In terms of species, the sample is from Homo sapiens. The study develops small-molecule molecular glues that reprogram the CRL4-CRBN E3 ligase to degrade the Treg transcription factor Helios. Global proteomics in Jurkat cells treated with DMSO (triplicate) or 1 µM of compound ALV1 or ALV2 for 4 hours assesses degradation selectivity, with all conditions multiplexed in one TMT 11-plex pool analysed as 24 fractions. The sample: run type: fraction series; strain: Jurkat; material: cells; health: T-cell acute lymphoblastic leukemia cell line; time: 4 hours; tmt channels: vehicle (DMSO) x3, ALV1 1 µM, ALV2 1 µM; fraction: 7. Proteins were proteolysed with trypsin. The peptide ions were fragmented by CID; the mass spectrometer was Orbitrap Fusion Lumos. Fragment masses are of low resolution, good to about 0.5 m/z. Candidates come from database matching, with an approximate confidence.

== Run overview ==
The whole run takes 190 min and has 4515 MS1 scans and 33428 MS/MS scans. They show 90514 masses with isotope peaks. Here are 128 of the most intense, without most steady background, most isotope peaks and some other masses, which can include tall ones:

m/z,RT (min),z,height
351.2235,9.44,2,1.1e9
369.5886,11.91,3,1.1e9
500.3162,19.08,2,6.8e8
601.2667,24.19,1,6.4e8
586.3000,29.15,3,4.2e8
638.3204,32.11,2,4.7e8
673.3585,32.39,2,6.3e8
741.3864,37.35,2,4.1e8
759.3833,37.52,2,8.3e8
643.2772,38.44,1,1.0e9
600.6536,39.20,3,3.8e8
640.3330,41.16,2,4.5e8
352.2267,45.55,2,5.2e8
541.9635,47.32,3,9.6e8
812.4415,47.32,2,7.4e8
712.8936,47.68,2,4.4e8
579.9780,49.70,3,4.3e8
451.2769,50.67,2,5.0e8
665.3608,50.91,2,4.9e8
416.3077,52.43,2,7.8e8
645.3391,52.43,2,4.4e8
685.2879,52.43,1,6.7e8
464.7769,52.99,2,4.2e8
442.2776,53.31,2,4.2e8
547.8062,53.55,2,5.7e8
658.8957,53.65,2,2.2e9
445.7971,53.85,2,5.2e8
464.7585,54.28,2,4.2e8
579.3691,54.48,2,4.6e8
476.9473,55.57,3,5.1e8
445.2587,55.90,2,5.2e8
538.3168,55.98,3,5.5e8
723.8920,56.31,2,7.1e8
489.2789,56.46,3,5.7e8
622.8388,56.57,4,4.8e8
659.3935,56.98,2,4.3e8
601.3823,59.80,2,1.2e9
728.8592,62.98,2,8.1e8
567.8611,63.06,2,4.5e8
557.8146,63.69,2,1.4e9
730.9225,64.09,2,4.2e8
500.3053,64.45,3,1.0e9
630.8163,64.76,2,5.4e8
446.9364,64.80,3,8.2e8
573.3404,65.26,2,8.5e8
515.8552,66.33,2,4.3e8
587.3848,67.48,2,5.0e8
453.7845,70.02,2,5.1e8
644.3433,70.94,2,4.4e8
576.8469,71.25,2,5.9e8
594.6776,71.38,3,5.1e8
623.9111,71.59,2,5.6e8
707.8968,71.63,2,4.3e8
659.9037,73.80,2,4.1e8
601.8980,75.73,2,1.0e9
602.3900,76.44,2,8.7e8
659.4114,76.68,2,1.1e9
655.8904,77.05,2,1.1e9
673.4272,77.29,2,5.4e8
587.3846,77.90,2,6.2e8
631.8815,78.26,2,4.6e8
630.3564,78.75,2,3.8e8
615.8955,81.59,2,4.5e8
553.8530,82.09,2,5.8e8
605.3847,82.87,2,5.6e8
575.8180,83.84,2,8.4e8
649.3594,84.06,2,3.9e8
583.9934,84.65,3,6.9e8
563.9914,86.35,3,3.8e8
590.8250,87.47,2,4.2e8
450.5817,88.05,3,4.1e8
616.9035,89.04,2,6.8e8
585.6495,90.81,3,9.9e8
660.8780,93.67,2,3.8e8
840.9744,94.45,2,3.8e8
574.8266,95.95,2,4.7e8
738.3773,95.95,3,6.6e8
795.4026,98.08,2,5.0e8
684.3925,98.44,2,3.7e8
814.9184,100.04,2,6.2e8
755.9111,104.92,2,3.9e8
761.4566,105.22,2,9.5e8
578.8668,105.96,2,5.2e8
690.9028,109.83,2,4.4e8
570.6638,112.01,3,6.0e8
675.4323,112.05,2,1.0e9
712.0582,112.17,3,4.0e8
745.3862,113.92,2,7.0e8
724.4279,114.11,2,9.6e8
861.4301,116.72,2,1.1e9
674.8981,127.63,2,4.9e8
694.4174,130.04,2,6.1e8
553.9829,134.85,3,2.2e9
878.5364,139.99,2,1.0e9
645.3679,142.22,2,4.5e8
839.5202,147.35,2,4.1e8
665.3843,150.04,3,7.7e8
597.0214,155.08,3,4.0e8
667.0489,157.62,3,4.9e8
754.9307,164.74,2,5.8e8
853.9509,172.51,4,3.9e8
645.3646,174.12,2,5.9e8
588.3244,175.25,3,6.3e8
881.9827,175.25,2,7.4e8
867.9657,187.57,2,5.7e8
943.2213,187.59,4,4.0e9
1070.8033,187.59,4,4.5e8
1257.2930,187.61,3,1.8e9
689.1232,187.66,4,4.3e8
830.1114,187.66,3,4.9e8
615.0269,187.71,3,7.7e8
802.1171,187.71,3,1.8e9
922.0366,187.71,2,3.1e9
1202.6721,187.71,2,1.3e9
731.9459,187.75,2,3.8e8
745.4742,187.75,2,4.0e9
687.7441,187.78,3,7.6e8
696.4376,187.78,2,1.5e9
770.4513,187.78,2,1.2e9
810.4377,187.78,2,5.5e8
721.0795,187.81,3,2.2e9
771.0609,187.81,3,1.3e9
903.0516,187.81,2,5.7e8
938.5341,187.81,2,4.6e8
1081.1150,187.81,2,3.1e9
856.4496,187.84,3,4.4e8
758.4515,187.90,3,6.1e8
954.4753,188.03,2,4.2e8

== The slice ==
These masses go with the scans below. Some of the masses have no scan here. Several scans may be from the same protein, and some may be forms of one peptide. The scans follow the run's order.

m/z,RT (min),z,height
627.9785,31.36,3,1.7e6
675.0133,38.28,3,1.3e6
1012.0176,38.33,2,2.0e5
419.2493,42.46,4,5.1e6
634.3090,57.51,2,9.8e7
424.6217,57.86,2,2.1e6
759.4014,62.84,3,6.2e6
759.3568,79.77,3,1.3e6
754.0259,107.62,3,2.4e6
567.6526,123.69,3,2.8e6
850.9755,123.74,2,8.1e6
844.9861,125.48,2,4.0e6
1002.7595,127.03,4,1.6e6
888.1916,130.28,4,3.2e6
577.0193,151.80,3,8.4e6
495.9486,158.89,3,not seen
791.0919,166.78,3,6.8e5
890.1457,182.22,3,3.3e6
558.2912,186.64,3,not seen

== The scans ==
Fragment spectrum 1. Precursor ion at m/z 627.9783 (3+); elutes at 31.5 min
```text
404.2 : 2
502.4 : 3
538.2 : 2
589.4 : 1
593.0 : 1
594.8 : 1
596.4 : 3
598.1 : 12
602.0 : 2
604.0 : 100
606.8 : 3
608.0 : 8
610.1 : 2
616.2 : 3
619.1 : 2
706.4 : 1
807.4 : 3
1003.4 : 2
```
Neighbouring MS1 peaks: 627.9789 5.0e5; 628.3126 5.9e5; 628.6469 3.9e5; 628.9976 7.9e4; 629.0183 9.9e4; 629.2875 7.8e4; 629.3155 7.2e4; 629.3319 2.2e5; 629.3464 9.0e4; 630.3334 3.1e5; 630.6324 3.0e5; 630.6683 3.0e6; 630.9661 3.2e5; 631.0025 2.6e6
Marked peaks: -
Rank 1: unidentified

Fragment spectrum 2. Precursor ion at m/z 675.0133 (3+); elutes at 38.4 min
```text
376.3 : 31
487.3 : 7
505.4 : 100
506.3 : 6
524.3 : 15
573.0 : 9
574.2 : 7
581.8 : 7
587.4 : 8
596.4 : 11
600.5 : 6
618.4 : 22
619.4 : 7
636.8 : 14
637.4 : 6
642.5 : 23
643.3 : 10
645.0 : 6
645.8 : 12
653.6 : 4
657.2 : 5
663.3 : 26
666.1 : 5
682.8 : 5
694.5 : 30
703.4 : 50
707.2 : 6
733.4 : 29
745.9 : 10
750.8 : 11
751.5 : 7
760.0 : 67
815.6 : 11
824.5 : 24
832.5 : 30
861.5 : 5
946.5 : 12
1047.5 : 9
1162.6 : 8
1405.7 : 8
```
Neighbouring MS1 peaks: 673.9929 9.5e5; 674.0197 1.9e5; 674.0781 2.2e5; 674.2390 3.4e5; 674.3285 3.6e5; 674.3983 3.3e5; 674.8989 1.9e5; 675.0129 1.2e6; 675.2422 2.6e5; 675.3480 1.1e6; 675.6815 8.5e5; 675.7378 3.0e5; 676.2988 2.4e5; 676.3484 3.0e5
Marked peaks:
376.3: y1 +K[+229.1629]
505.4: y2 +E
618.4: y3 +I
861.5: y5 +QD
596.4: y8(2+) +NTD
832.5: b6
946.5: b7 +N
1047.5: b8 +T
524.3: b8(2+)
1162.6: b9 +D
581.8: b9(2+)
1405.7: b11 +QD
703.4: b11(2+)
760.0: b12(2+) +I
824.5: b13(2+) +E
487.3: y2-H2O
600.5: y3-H2O
587.4: y8-H2O(2+)
573.0: b9-H2O(2+)
694.5: b11-H2O(2+)
750.8: b12-H2O(2+)
815.6: b13-H2O(2+)
636.8: b10-H2O(2+) or y9-H2O(2+)
645.8: y9(2+) or b10(2+)
733.4: y4 or b5
506.3: y2 13C
619.4: y3 13C
Rank 1: [+229.1629]-TADSEVNTDQDIEK[+229.1629] - 0.99
Protein: RING finger protein 214 (RNF214, Q8ND24)

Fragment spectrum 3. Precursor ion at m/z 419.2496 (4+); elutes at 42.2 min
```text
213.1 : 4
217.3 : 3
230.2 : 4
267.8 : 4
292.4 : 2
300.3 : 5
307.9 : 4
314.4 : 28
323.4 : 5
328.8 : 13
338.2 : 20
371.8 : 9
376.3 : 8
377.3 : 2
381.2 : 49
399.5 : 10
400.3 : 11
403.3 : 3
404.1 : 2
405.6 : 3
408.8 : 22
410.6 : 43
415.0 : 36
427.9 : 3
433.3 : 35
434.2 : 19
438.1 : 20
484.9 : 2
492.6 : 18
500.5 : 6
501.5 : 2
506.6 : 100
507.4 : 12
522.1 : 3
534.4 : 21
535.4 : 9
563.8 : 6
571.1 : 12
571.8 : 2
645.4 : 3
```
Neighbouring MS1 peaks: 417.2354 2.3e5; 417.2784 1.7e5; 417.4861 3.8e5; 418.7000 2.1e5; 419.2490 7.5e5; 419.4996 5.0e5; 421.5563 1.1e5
Marked peaks:
376.3: y1 +K[+229.1629]
433.3: y2 +G
534.4: y3 +T
438.1: b5(2+)
506.6: b6(2+) +H
338.2: b6(3+)
571.1: b7(2+) +E
381.2: b7(3+)
415.0: prec-H2O(4+)
377.3: y1 13C
535.4: y3 13C
Rank 1: [+229.1629]-RVEIFHETGK[+229.1629] - 0.98
Protein: WD repeat-containing protein 76 (WDR76, Q9H967)

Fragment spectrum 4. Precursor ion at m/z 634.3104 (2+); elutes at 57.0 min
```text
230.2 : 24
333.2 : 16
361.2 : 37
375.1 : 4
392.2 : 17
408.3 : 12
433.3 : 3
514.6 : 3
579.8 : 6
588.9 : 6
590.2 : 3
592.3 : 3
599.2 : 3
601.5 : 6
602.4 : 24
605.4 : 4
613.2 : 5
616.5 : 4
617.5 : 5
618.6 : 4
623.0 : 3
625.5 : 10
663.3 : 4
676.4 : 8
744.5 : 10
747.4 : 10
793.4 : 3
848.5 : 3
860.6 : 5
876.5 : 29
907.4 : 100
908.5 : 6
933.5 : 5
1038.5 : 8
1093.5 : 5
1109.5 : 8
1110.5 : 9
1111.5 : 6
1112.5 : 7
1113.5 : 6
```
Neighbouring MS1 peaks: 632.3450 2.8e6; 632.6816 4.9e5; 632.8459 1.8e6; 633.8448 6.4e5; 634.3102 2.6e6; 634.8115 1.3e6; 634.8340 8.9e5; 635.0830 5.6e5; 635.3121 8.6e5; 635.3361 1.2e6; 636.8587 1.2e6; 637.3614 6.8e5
Marked peaks:
392.2: y3 +GC[+57.0215]R
592.3: y5 +AE
663.3: y6 +A
907.4: y8 +PF
361.2: b1 +[+229.1629]-M
605.4: b3 +PF
676.4: b4 +A
747.4: b5 +A
876.5: b6 +E
933.5: b7 +G
1093.5: b8 +C[+57.0215]
375.1: y3-NH3
793.4: y7-NH3
333.2: a1
848.5: a6
625.5: prec-H2O(2+)
908.5: y8 13C
Rank 1: [+229.1629]-MPFAAEGC[+57.0215]R - 0.99
Protein: Bromo adjacent homology domain-containing 1 protein (BAHD1, Q8TBE0)

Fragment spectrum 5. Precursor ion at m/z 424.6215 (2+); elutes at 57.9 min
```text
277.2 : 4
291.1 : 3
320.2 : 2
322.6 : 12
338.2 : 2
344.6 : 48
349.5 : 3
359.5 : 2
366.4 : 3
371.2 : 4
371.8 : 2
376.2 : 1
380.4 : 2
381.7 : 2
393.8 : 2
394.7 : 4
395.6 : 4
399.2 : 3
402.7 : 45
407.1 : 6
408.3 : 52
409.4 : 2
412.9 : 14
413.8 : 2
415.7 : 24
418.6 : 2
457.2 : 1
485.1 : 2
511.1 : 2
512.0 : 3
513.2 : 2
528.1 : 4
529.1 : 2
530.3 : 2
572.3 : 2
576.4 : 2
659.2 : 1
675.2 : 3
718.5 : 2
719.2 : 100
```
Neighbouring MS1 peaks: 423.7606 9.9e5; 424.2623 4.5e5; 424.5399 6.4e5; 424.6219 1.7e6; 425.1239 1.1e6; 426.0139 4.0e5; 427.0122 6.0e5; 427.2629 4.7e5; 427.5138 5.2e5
Marked peaks: -
Rank 1: no reliable match

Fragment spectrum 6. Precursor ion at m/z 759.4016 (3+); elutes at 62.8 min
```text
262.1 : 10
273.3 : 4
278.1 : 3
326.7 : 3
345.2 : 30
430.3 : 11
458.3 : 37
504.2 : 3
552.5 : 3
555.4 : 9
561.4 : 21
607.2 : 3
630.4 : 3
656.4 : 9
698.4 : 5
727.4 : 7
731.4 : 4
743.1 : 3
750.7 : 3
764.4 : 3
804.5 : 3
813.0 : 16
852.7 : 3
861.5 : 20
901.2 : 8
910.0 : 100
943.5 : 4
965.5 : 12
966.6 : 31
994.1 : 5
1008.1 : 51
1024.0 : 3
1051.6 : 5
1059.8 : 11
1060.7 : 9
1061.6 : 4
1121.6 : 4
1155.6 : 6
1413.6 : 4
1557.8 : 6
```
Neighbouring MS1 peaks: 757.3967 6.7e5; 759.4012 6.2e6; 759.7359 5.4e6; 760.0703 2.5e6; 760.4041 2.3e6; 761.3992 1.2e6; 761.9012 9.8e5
Marked peaks:
262.1: y2 +SR
965.5: y9
1121.6: y10 +R
561.4: y10(2+)
764.4: y14(2+)
813.0: y15(2+) +P
861.5: y16(2+) +P
910.0: y17(2+) +P
607.2: y17(3+)
966.6: y18(2+) +L
345.2: b1 +[+229.1629]-D
458.3: b2 +L
555.4: b3 +P
326.7: b4(2+) +P
1155.6: b9
656.4: b10(2+) +R
1008.1: b17(2+)
1051.6: b18(2+) +S
552.5: y10-H2O(2+)
1413.6: y13-NH3
852.7: y16-H2O(2+)
901.2: y17-H2O(2+)
731.4: b5-H2O
430.3: a2
Rank 1: [+229.1629]-DLPPPPPPDRPYSVGAESR - 0.99
Protein: E3 ubiquitin-protein ligase CBL (CBL, P22681)

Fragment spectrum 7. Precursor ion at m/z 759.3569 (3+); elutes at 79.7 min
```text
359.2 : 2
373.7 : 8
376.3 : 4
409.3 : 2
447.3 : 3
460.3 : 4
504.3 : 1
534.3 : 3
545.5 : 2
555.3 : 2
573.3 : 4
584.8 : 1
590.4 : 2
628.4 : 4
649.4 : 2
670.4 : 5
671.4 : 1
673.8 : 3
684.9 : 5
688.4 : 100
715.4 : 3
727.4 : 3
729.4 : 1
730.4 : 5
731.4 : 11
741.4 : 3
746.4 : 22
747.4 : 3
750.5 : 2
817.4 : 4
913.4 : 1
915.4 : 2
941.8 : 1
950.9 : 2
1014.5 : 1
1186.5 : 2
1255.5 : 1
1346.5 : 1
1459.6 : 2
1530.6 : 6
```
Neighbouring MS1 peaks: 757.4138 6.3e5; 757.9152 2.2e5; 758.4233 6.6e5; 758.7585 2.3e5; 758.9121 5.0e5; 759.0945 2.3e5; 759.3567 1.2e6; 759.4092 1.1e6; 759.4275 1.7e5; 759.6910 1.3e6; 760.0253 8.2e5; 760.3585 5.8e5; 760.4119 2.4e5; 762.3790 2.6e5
Marked peaks:
376.3: y1 +K[+229.1629]
447.3: y2 +A
534.3: y3 +S
649.4: y4 +D
746.4: y5 +P
373.7: y5(2+)
817.4: y6 +A
409.3: y6(2+)
913.4: b7
1186.5: b10 +SSV
1346.5: b11 +C[+57.0215]
1459.6: b12 +I
730.4: b12(2+)
1530.6: b13 +A
915.4: b16(2+) +PDS
950.9: b17(2+) +A
359.2: y1-NH3
747.4: y5 13C
Rank 1: [+42.0106]-M[+15.9949]EC[+57.0215]PHLSSSVC[+57.0215]IAPDSAK[+229.1629] - 0.99
Protein: Ubiquitin carboxyl-terminal hydrolase 3 (USP3, Q9Y6I4)

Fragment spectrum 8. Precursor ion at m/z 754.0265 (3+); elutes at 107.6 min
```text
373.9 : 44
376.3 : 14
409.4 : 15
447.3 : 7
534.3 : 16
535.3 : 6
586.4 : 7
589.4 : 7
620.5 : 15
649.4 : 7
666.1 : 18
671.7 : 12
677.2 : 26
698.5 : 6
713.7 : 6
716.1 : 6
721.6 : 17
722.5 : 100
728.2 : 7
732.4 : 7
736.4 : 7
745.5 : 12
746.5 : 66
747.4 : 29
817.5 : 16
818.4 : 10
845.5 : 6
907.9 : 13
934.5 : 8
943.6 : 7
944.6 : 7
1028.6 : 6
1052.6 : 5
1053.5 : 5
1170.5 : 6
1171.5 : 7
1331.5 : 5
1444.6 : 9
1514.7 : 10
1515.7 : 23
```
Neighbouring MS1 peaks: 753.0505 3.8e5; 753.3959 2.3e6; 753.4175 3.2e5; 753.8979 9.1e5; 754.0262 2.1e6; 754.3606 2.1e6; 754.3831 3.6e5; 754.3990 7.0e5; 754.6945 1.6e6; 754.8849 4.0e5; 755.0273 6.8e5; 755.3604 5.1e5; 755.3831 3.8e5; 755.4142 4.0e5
Against scan 7, this peptide measures about 15.99 Da lighter. Recurring here: scan 7's y1, y2, y3, y4, y5, y5(2+), y6 and y6(2+). Shifted by that mass, divided by the ion's charge: scan 7's b10 to 1170.5, b12(2+) to 722.5, b13 to 1514.7.
Marked peaks:
376.3: y1 +K[+229.1629]
447.3: y2 +A
534.3: y3 +S
649.4: y4 +D
746.5: y5 +P
373.9: y5(2+)
817.5: y6 +A
409.4: y6(2+)
1170.5: b10
666.1: b11(2+) +C[+57.0215]
722.5: b12(2+) +I
1514.7: b13 +A
535.3: y3 13C
747.4: y5 13C
818.4: y6 13C
Rank 1: [+42.0106]-MEC[+57.0215]PHLSSSVC[+57.0215]IAPDSAK[+229.1629] - 0.90
Protein: Ubiquitin carboxyl-terminal hydrolase 3 (USP3, Q9Y6I4)

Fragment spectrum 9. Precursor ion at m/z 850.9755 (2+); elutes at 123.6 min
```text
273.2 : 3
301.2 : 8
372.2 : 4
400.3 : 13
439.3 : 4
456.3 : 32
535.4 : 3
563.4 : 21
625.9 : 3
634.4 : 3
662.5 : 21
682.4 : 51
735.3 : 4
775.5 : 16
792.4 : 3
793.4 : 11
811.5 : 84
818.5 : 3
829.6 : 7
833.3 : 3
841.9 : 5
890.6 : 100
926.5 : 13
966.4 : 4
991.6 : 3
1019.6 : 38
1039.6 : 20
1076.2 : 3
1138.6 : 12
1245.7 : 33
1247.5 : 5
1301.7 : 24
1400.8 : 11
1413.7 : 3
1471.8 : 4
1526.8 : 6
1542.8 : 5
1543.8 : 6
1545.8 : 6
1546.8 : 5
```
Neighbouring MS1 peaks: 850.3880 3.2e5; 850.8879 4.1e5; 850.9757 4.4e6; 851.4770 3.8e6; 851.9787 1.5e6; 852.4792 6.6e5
Marked peaks:
456.3: y4
682.4: y6 +PE
811.5: y7 +E
926.5: y8 +D
1039.6: y9 +L
1138.6: y10 +V
1301.7: y11 +Y
1400.8: y12 +V
301.2: b1 +[+229.1629]-A
400.3: b2 +V
563.4: b3 +Y
662.5: b4 +V
775.5: b5 +L
890.6: b6 +D
1019.6: b7 +E
1245.7: b9 +PE
1413.7: b11 +PA
1526.8: b12 +I
439.3: y4-NH3
793.4: y7-H2O
273.2: a1
372.2: a2
535.4: a3
634.4: a4
991.6: a7
841.9: prec-H2O(2+)
Rank 1: [+229.1629]-AVYVLDEPEPAIR - 0.99
Protein: Bromo adjacent homology domain-containing 1 protein (BAHD1, Q8TBE0)

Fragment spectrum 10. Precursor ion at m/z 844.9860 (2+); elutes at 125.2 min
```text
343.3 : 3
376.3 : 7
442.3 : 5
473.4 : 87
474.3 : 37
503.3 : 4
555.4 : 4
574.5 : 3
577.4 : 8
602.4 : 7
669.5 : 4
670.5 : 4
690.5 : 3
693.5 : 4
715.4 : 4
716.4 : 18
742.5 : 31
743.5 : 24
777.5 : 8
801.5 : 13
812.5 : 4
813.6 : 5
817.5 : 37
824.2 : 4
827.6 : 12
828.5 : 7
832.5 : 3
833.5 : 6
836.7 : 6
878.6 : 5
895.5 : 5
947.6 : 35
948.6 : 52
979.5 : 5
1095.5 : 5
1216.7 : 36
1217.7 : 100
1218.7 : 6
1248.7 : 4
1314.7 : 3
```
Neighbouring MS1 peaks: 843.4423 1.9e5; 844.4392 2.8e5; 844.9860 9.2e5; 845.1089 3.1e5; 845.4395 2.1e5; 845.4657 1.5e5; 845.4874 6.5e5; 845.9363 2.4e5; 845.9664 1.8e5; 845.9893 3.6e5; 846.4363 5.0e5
Marked peaks:
376.3: y1 +K[+229.1629]
473.4: y2 +P
742.5: y5 +PGD
343.3: b1 +[+229.1629]-L
442.3: b2 +V
555.4: b3 +L
669.5: b4 +N
832.5: b5 +Y
947.6: b6 +D
1216.7: b9 +PGD
474.3: y2 13C
Rank 1: [+229.1629]-LVLNYDPGDPK[+229.1629] - 0.99
Protein: E3 ubiquitin-protein ligase MSL2 (MSL2, Q9HCI7)

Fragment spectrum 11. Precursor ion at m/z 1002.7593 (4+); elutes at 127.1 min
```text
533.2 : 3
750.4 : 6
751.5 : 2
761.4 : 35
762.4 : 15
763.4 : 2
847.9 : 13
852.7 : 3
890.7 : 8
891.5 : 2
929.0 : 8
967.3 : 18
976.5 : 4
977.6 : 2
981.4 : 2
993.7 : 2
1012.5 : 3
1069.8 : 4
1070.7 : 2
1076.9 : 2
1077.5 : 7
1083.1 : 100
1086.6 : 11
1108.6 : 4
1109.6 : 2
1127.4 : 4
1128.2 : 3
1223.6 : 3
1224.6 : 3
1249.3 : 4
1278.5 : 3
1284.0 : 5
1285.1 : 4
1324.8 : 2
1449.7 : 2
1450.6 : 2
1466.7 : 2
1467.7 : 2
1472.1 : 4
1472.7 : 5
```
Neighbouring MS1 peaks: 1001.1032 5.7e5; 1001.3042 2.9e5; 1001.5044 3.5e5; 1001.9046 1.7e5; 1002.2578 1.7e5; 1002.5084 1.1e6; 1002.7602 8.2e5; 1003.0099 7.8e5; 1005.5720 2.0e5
Marked peaks:
750.4: y5
1108.6: y8 +DQD
1223.6: y9 +D
1466.7: y11 +QD
761.4: b5
847.9: b22(3+)
1086.6: b28(3+)
976.5: y7-NH3
751.5: y5 13C
762.4: b5 13C
977.6: y7-NH3 13C
1109.6: y8 13C
1224.6: y9 13C
Rank 1: [+229.1629]-DTSLDFRPVVSPANGVEGVRVDQDDDQDSSSLK[+229.1629] at M+2 - 0.85
Protein: RING finger protein 214 (RNF214, Q8ND24)

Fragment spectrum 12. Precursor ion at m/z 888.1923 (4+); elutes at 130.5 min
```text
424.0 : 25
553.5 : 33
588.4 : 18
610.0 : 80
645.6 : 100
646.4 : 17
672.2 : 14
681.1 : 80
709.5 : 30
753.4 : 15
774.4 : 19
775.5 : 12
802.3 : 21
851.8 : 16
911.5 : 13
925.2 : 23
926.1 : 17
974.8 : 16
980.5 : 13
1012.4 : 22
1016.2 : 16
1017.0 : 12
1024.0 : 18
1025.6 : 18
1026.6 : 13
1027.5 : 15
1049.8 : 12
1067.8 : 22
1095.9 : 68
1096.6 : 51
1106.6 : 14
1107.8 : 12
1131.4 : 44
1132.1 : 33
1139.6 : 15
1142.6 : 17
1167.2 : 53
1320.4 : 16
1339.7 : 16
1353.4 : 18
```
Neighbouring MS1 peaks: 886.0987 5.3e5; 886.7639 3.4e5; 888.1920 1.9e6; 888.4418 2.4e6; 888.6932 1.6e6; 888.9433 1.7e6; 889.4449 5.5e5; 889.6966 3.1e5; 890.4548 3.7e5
Marked peaks:
588.4: y5
774.4: y6 +W
911.5: y7 +H
1139.6: y9 +LD
980.5: y16(2+)
1095.9: y19(2+) +GSS
1131.4: y20(2+) +A
424.0: b5(2+)
553.5: b8(2+) +TSA
610.0: b9(2+) +L
645.6: b10(2+) +A
681.1: b11(2+) +A
709.5: b12(2+) +G
753.4: b13(2+) +S
925.2: b16(2+) +SQE
974.8: b17(2+) +V
1106.6: b19(2+) +TY
1320.4: b23(2+)
1049.8: b27(3+)
1016.2: b18-H2O(2+)
775.5: y6 13C
Rank 1: [+229.1629]-DRETDTSALAAGSSQEVTYAQLDHWALTQR - 0.99
Protein: Leukocyte-associated immunoglobulin-like receptor 1 (LAIR1, Q6GTX8)

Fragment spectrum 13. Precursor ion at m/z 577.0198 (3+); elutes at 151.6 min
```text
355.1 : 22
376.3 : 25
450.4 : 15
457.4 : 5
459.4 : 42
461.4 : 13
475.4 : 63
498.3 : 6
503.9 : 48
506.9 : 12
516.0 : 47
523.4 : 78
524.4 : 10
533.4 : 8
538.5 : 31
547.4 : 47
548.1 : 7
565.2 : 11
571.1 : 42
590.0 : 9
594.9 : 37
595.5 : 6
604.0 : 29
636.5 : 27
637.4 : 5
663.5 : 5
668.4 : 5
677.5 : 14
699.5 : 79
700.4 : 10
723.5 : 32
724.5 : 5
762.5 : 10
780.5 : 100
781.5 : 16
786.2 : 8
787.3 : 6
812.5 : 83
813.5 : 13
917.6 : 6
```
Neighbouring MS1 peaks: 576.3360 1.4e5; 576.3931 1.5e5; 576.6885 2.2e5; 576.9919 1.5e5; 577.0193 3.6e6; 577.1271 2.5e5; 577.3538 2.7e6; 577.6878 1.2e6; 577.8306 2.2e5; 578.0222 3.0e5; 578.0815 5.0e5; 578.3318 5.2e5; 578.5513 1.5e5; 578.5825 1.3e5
Marked peaks:
376.3: y1 +K[+229.1629]
523.4: y2 +F
636.5: y3 +L
723.5: y4 +S
780.5: y5 +G
917.6: y6 +H
459.4: y6(2+)
516.0: y7(2+) +I
457.4: b2 +[+229.1629]-NL
699.5: b4 +LE
812.5: b5 +I
475.4: b6(2+) +H
503.9: b7(2+) +G
547.4: b8(2+) +S
604.0: b9(2+) +L
677.5: b10(2+) +F
762.5: y5-H2O
450.4: y6-H2O(2+)
506.9: y7-H2O(2+)
538.5: b8-H2O(2+)
594.9: b9-H2O(2+)
668.4: b10-H2O(2+)
571.1: prec-H2O(3+)
524.4: y2 13C
637.4: y3 13C
700.4: b4 13C
724.5: y4 13C
781.5: y5 13C
813.5: b5 13C
Rank 1: [+229.1629]-NLLEIHGSLFK[+229.1629] - 0.99
Protein: NAD-dependent protein deacylase sirtuin-5, mitochondrial (SIRT5, Q9NXA8)

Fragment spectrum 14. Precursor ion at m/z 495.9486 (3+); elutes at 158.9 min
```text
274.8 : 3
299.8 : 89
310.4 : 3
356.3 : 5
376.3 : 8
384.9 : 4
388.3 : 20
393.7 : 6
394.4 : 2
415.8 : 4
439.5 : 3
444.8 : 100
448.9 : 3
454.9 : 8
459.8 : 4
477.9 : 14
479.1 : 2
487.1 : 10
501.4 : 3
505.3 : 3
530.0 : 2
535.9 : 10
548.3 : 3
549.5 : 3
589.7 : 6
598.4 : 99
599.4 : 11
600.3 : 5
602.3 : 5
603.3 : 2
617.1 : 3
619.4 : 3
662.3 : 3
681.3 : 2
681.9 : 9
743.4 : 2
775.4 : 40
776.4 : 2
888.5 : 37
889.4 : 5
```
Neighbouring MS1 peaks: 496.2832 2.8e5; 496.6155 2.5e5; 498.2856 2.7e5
Marked peaks:
388.3: y3 +VNR
501.4: y4 +L
598.4: y5 +P
299.8: y5(2+)
356.3: y6(2+) +I
662.3: b4
775.4: b5 +L
888.5: b6 +I
444.8: b6(2+)
776.4: b5 13C
889.4: b6 13C
Rank 1: [+229.1629]-GMEDLIPLVNR - 0.99
Protein: Dynamin-1 (DNM1, Q05193)

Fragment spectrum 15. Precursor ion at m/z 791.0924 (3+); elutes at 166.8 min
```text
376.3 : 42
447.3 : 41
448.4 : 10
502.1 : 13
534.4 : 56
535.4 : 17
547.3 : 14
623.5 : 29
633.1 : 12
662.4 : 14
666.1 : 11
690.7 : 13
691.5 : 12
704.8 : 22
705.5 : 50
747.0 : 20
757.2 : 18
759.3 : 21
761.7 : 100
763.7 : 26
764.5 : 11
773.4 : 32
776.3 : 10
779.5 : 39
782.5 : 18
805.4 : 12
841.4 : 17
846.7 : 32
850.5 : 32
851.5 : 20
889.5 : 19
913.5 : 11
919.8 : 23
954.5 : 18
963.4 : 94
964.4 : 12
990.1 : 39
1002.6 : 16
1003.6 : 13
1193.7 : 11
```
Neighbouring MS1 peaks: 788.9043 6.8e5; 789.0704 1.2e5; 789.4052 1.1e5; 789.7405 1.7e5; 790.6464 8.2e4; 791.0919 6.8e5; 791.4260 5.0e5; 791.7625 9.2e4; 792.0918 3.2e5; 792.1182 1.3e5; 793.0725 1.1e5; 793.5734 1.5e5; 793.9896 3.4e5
Marked peaks:
376.3: y1 +K[+229.1629]
447.3: y2 +A
534.4: y3 +S
662.4: y4 +Q
850.5: y6 +ST
776.3: b5
889.5: b6 +L
1002.6: b7 +L
623.5: b9(2+) +QD
704.8: b10(2+) +Y
761.7: b11(2+) +I
919.8: b14(2+) +STQ
963.4: b15(2+) +S
759.3: b5-NH3
846.7: b13-H2O(2+)
448.4: y2 13C
535.4: y3 13C
851.5: y6 13C
1003.6: b7 13C
Rank 1: [+229.1629]-M[+15.9949]EAQALLQDYISTQSAK[+229.1629] - 0.99
Protein: Alanyl-tRNA editing protein Aarsd1 (AARSD1, Q9BTE6)

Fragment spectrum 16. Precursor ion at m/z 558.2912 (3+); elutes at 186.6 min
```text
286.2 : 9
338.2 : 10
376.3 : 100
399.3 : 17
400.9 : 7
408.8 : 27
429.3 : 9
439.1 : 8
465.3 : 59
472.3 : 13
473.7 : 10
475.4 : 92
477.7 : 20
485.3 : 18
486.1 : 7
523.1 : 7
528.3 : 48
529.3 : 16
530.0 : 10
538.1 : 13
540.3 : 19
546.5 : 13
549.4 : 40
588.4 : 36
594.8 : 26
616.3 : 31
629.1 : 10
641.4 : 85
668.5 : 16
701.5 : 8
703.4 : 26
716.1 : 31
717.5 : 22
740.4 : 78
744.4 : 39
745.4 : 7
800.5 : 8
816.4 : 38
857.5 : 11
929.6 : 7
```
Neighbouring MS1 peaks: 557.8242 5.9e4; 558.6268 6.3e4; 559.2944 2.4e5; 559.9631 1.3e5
Marked peaks:
338.2: y2 +YR
485.3: y3 +F
616.3: y4 +M
744.4: y5 +Q
857.5: y6 +L
429.3: y6(2+)
703.4: b4
816.4: b5 +L
408.8: b5(2+)
929.6: b6 +L
465.3: b6(2+)
594.8: b8(2+) +QM
668.5: b9(2+) +F
486.1: y3 13C
745.4: y5 13C
Rank 1: [+229.1629]-TENELLQMFYR - 0.99
Protein: Coronin-2A (CORO2A, Q92828)

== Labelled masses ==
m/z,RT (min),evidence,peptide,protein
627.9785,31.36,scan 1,no label,-
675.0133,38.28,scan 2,[+229.1629]-TADSEVNTDQDIEK[+229.1629],RNF214
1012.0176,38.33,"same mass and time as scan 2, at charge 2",[+229.1629]-TADSEVNTDQDIEK[+229.1629],RNF214
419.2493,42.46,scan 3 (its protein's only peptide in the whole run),[+229.1629]-RVEIFHETGK[+229.1629],WDR76 (rests on one peptide)
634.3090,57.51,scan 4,[+229.1629]-MPFAAEGC[+57.0215]R,BAHD1
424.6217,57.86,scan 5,no label,-
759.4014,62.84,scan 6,[+229.1629]-DLPPPPPPDRPYSVGAESR,CBL
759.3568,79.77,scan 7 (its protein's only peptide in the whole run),[+42.0106]-M[+15.9949]EC[+57.0215]PHLSSSVC[+57.0215]IAPDSAK[+229.1629],USP3 (rests on one peptide)
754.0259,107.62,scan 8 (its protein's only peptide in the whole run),[+42.0106]-MEC[+57.0215]PHLSSSVC[+57.0215]IAPDSAK[+229.1629],USP3 (rests on one peptide)
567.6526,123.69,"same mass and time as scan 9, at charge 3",[+229.1629]-AVYVLDEPEPAIR,BAHD1
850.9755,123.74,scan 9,[+229.1629]-AVYVLDEPEPAIR,BAHD1
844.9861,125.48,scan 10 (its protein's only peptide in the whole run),[+229.1629]-LVLNYDPGDPK[+229.1629],MSL2 (rests on one peptide)
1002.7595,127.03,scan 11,[+229.1629]-DTSLDFRPVVSPANGVEGVRVDQDDDQDSSSLK[+229.1629] at M+2,RNF214
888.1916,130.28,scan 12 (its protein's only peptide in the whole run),[+229.1629]-DRETDTSALAAGSSQEVTYAQLDHWALTQR,LAIR1 (rests on one peptide)
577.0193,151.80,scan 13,[+229.1629]-NLLEIHGSLFK[+229.1629],SIRT5
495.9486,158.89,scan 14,[+229.1629]-GMEDLIPLVNR,DNM1
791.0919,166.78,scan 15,[+229.1629]-M[+15.9949]EAQALLQDYISTQSAK[+229.1629],AARSD1
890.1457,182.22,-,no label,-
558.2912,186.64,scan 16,[+229.1629]-TENELLQMFYR,CORO2A

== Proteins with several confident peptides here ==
- Scans 2 and 11: 2 peptides of RING finger protein 214 (RNF214, Q8ND24). These scans cover residues 166-198 and 211-224 of its 703 residues.
- Scans 4 and 9: 2 peptides of Bromo adjacent homology domain-containing 1 protein (BAHD1, Q8TBE0). These scans cover residues 473-481 and 601-613 of its 780 residues.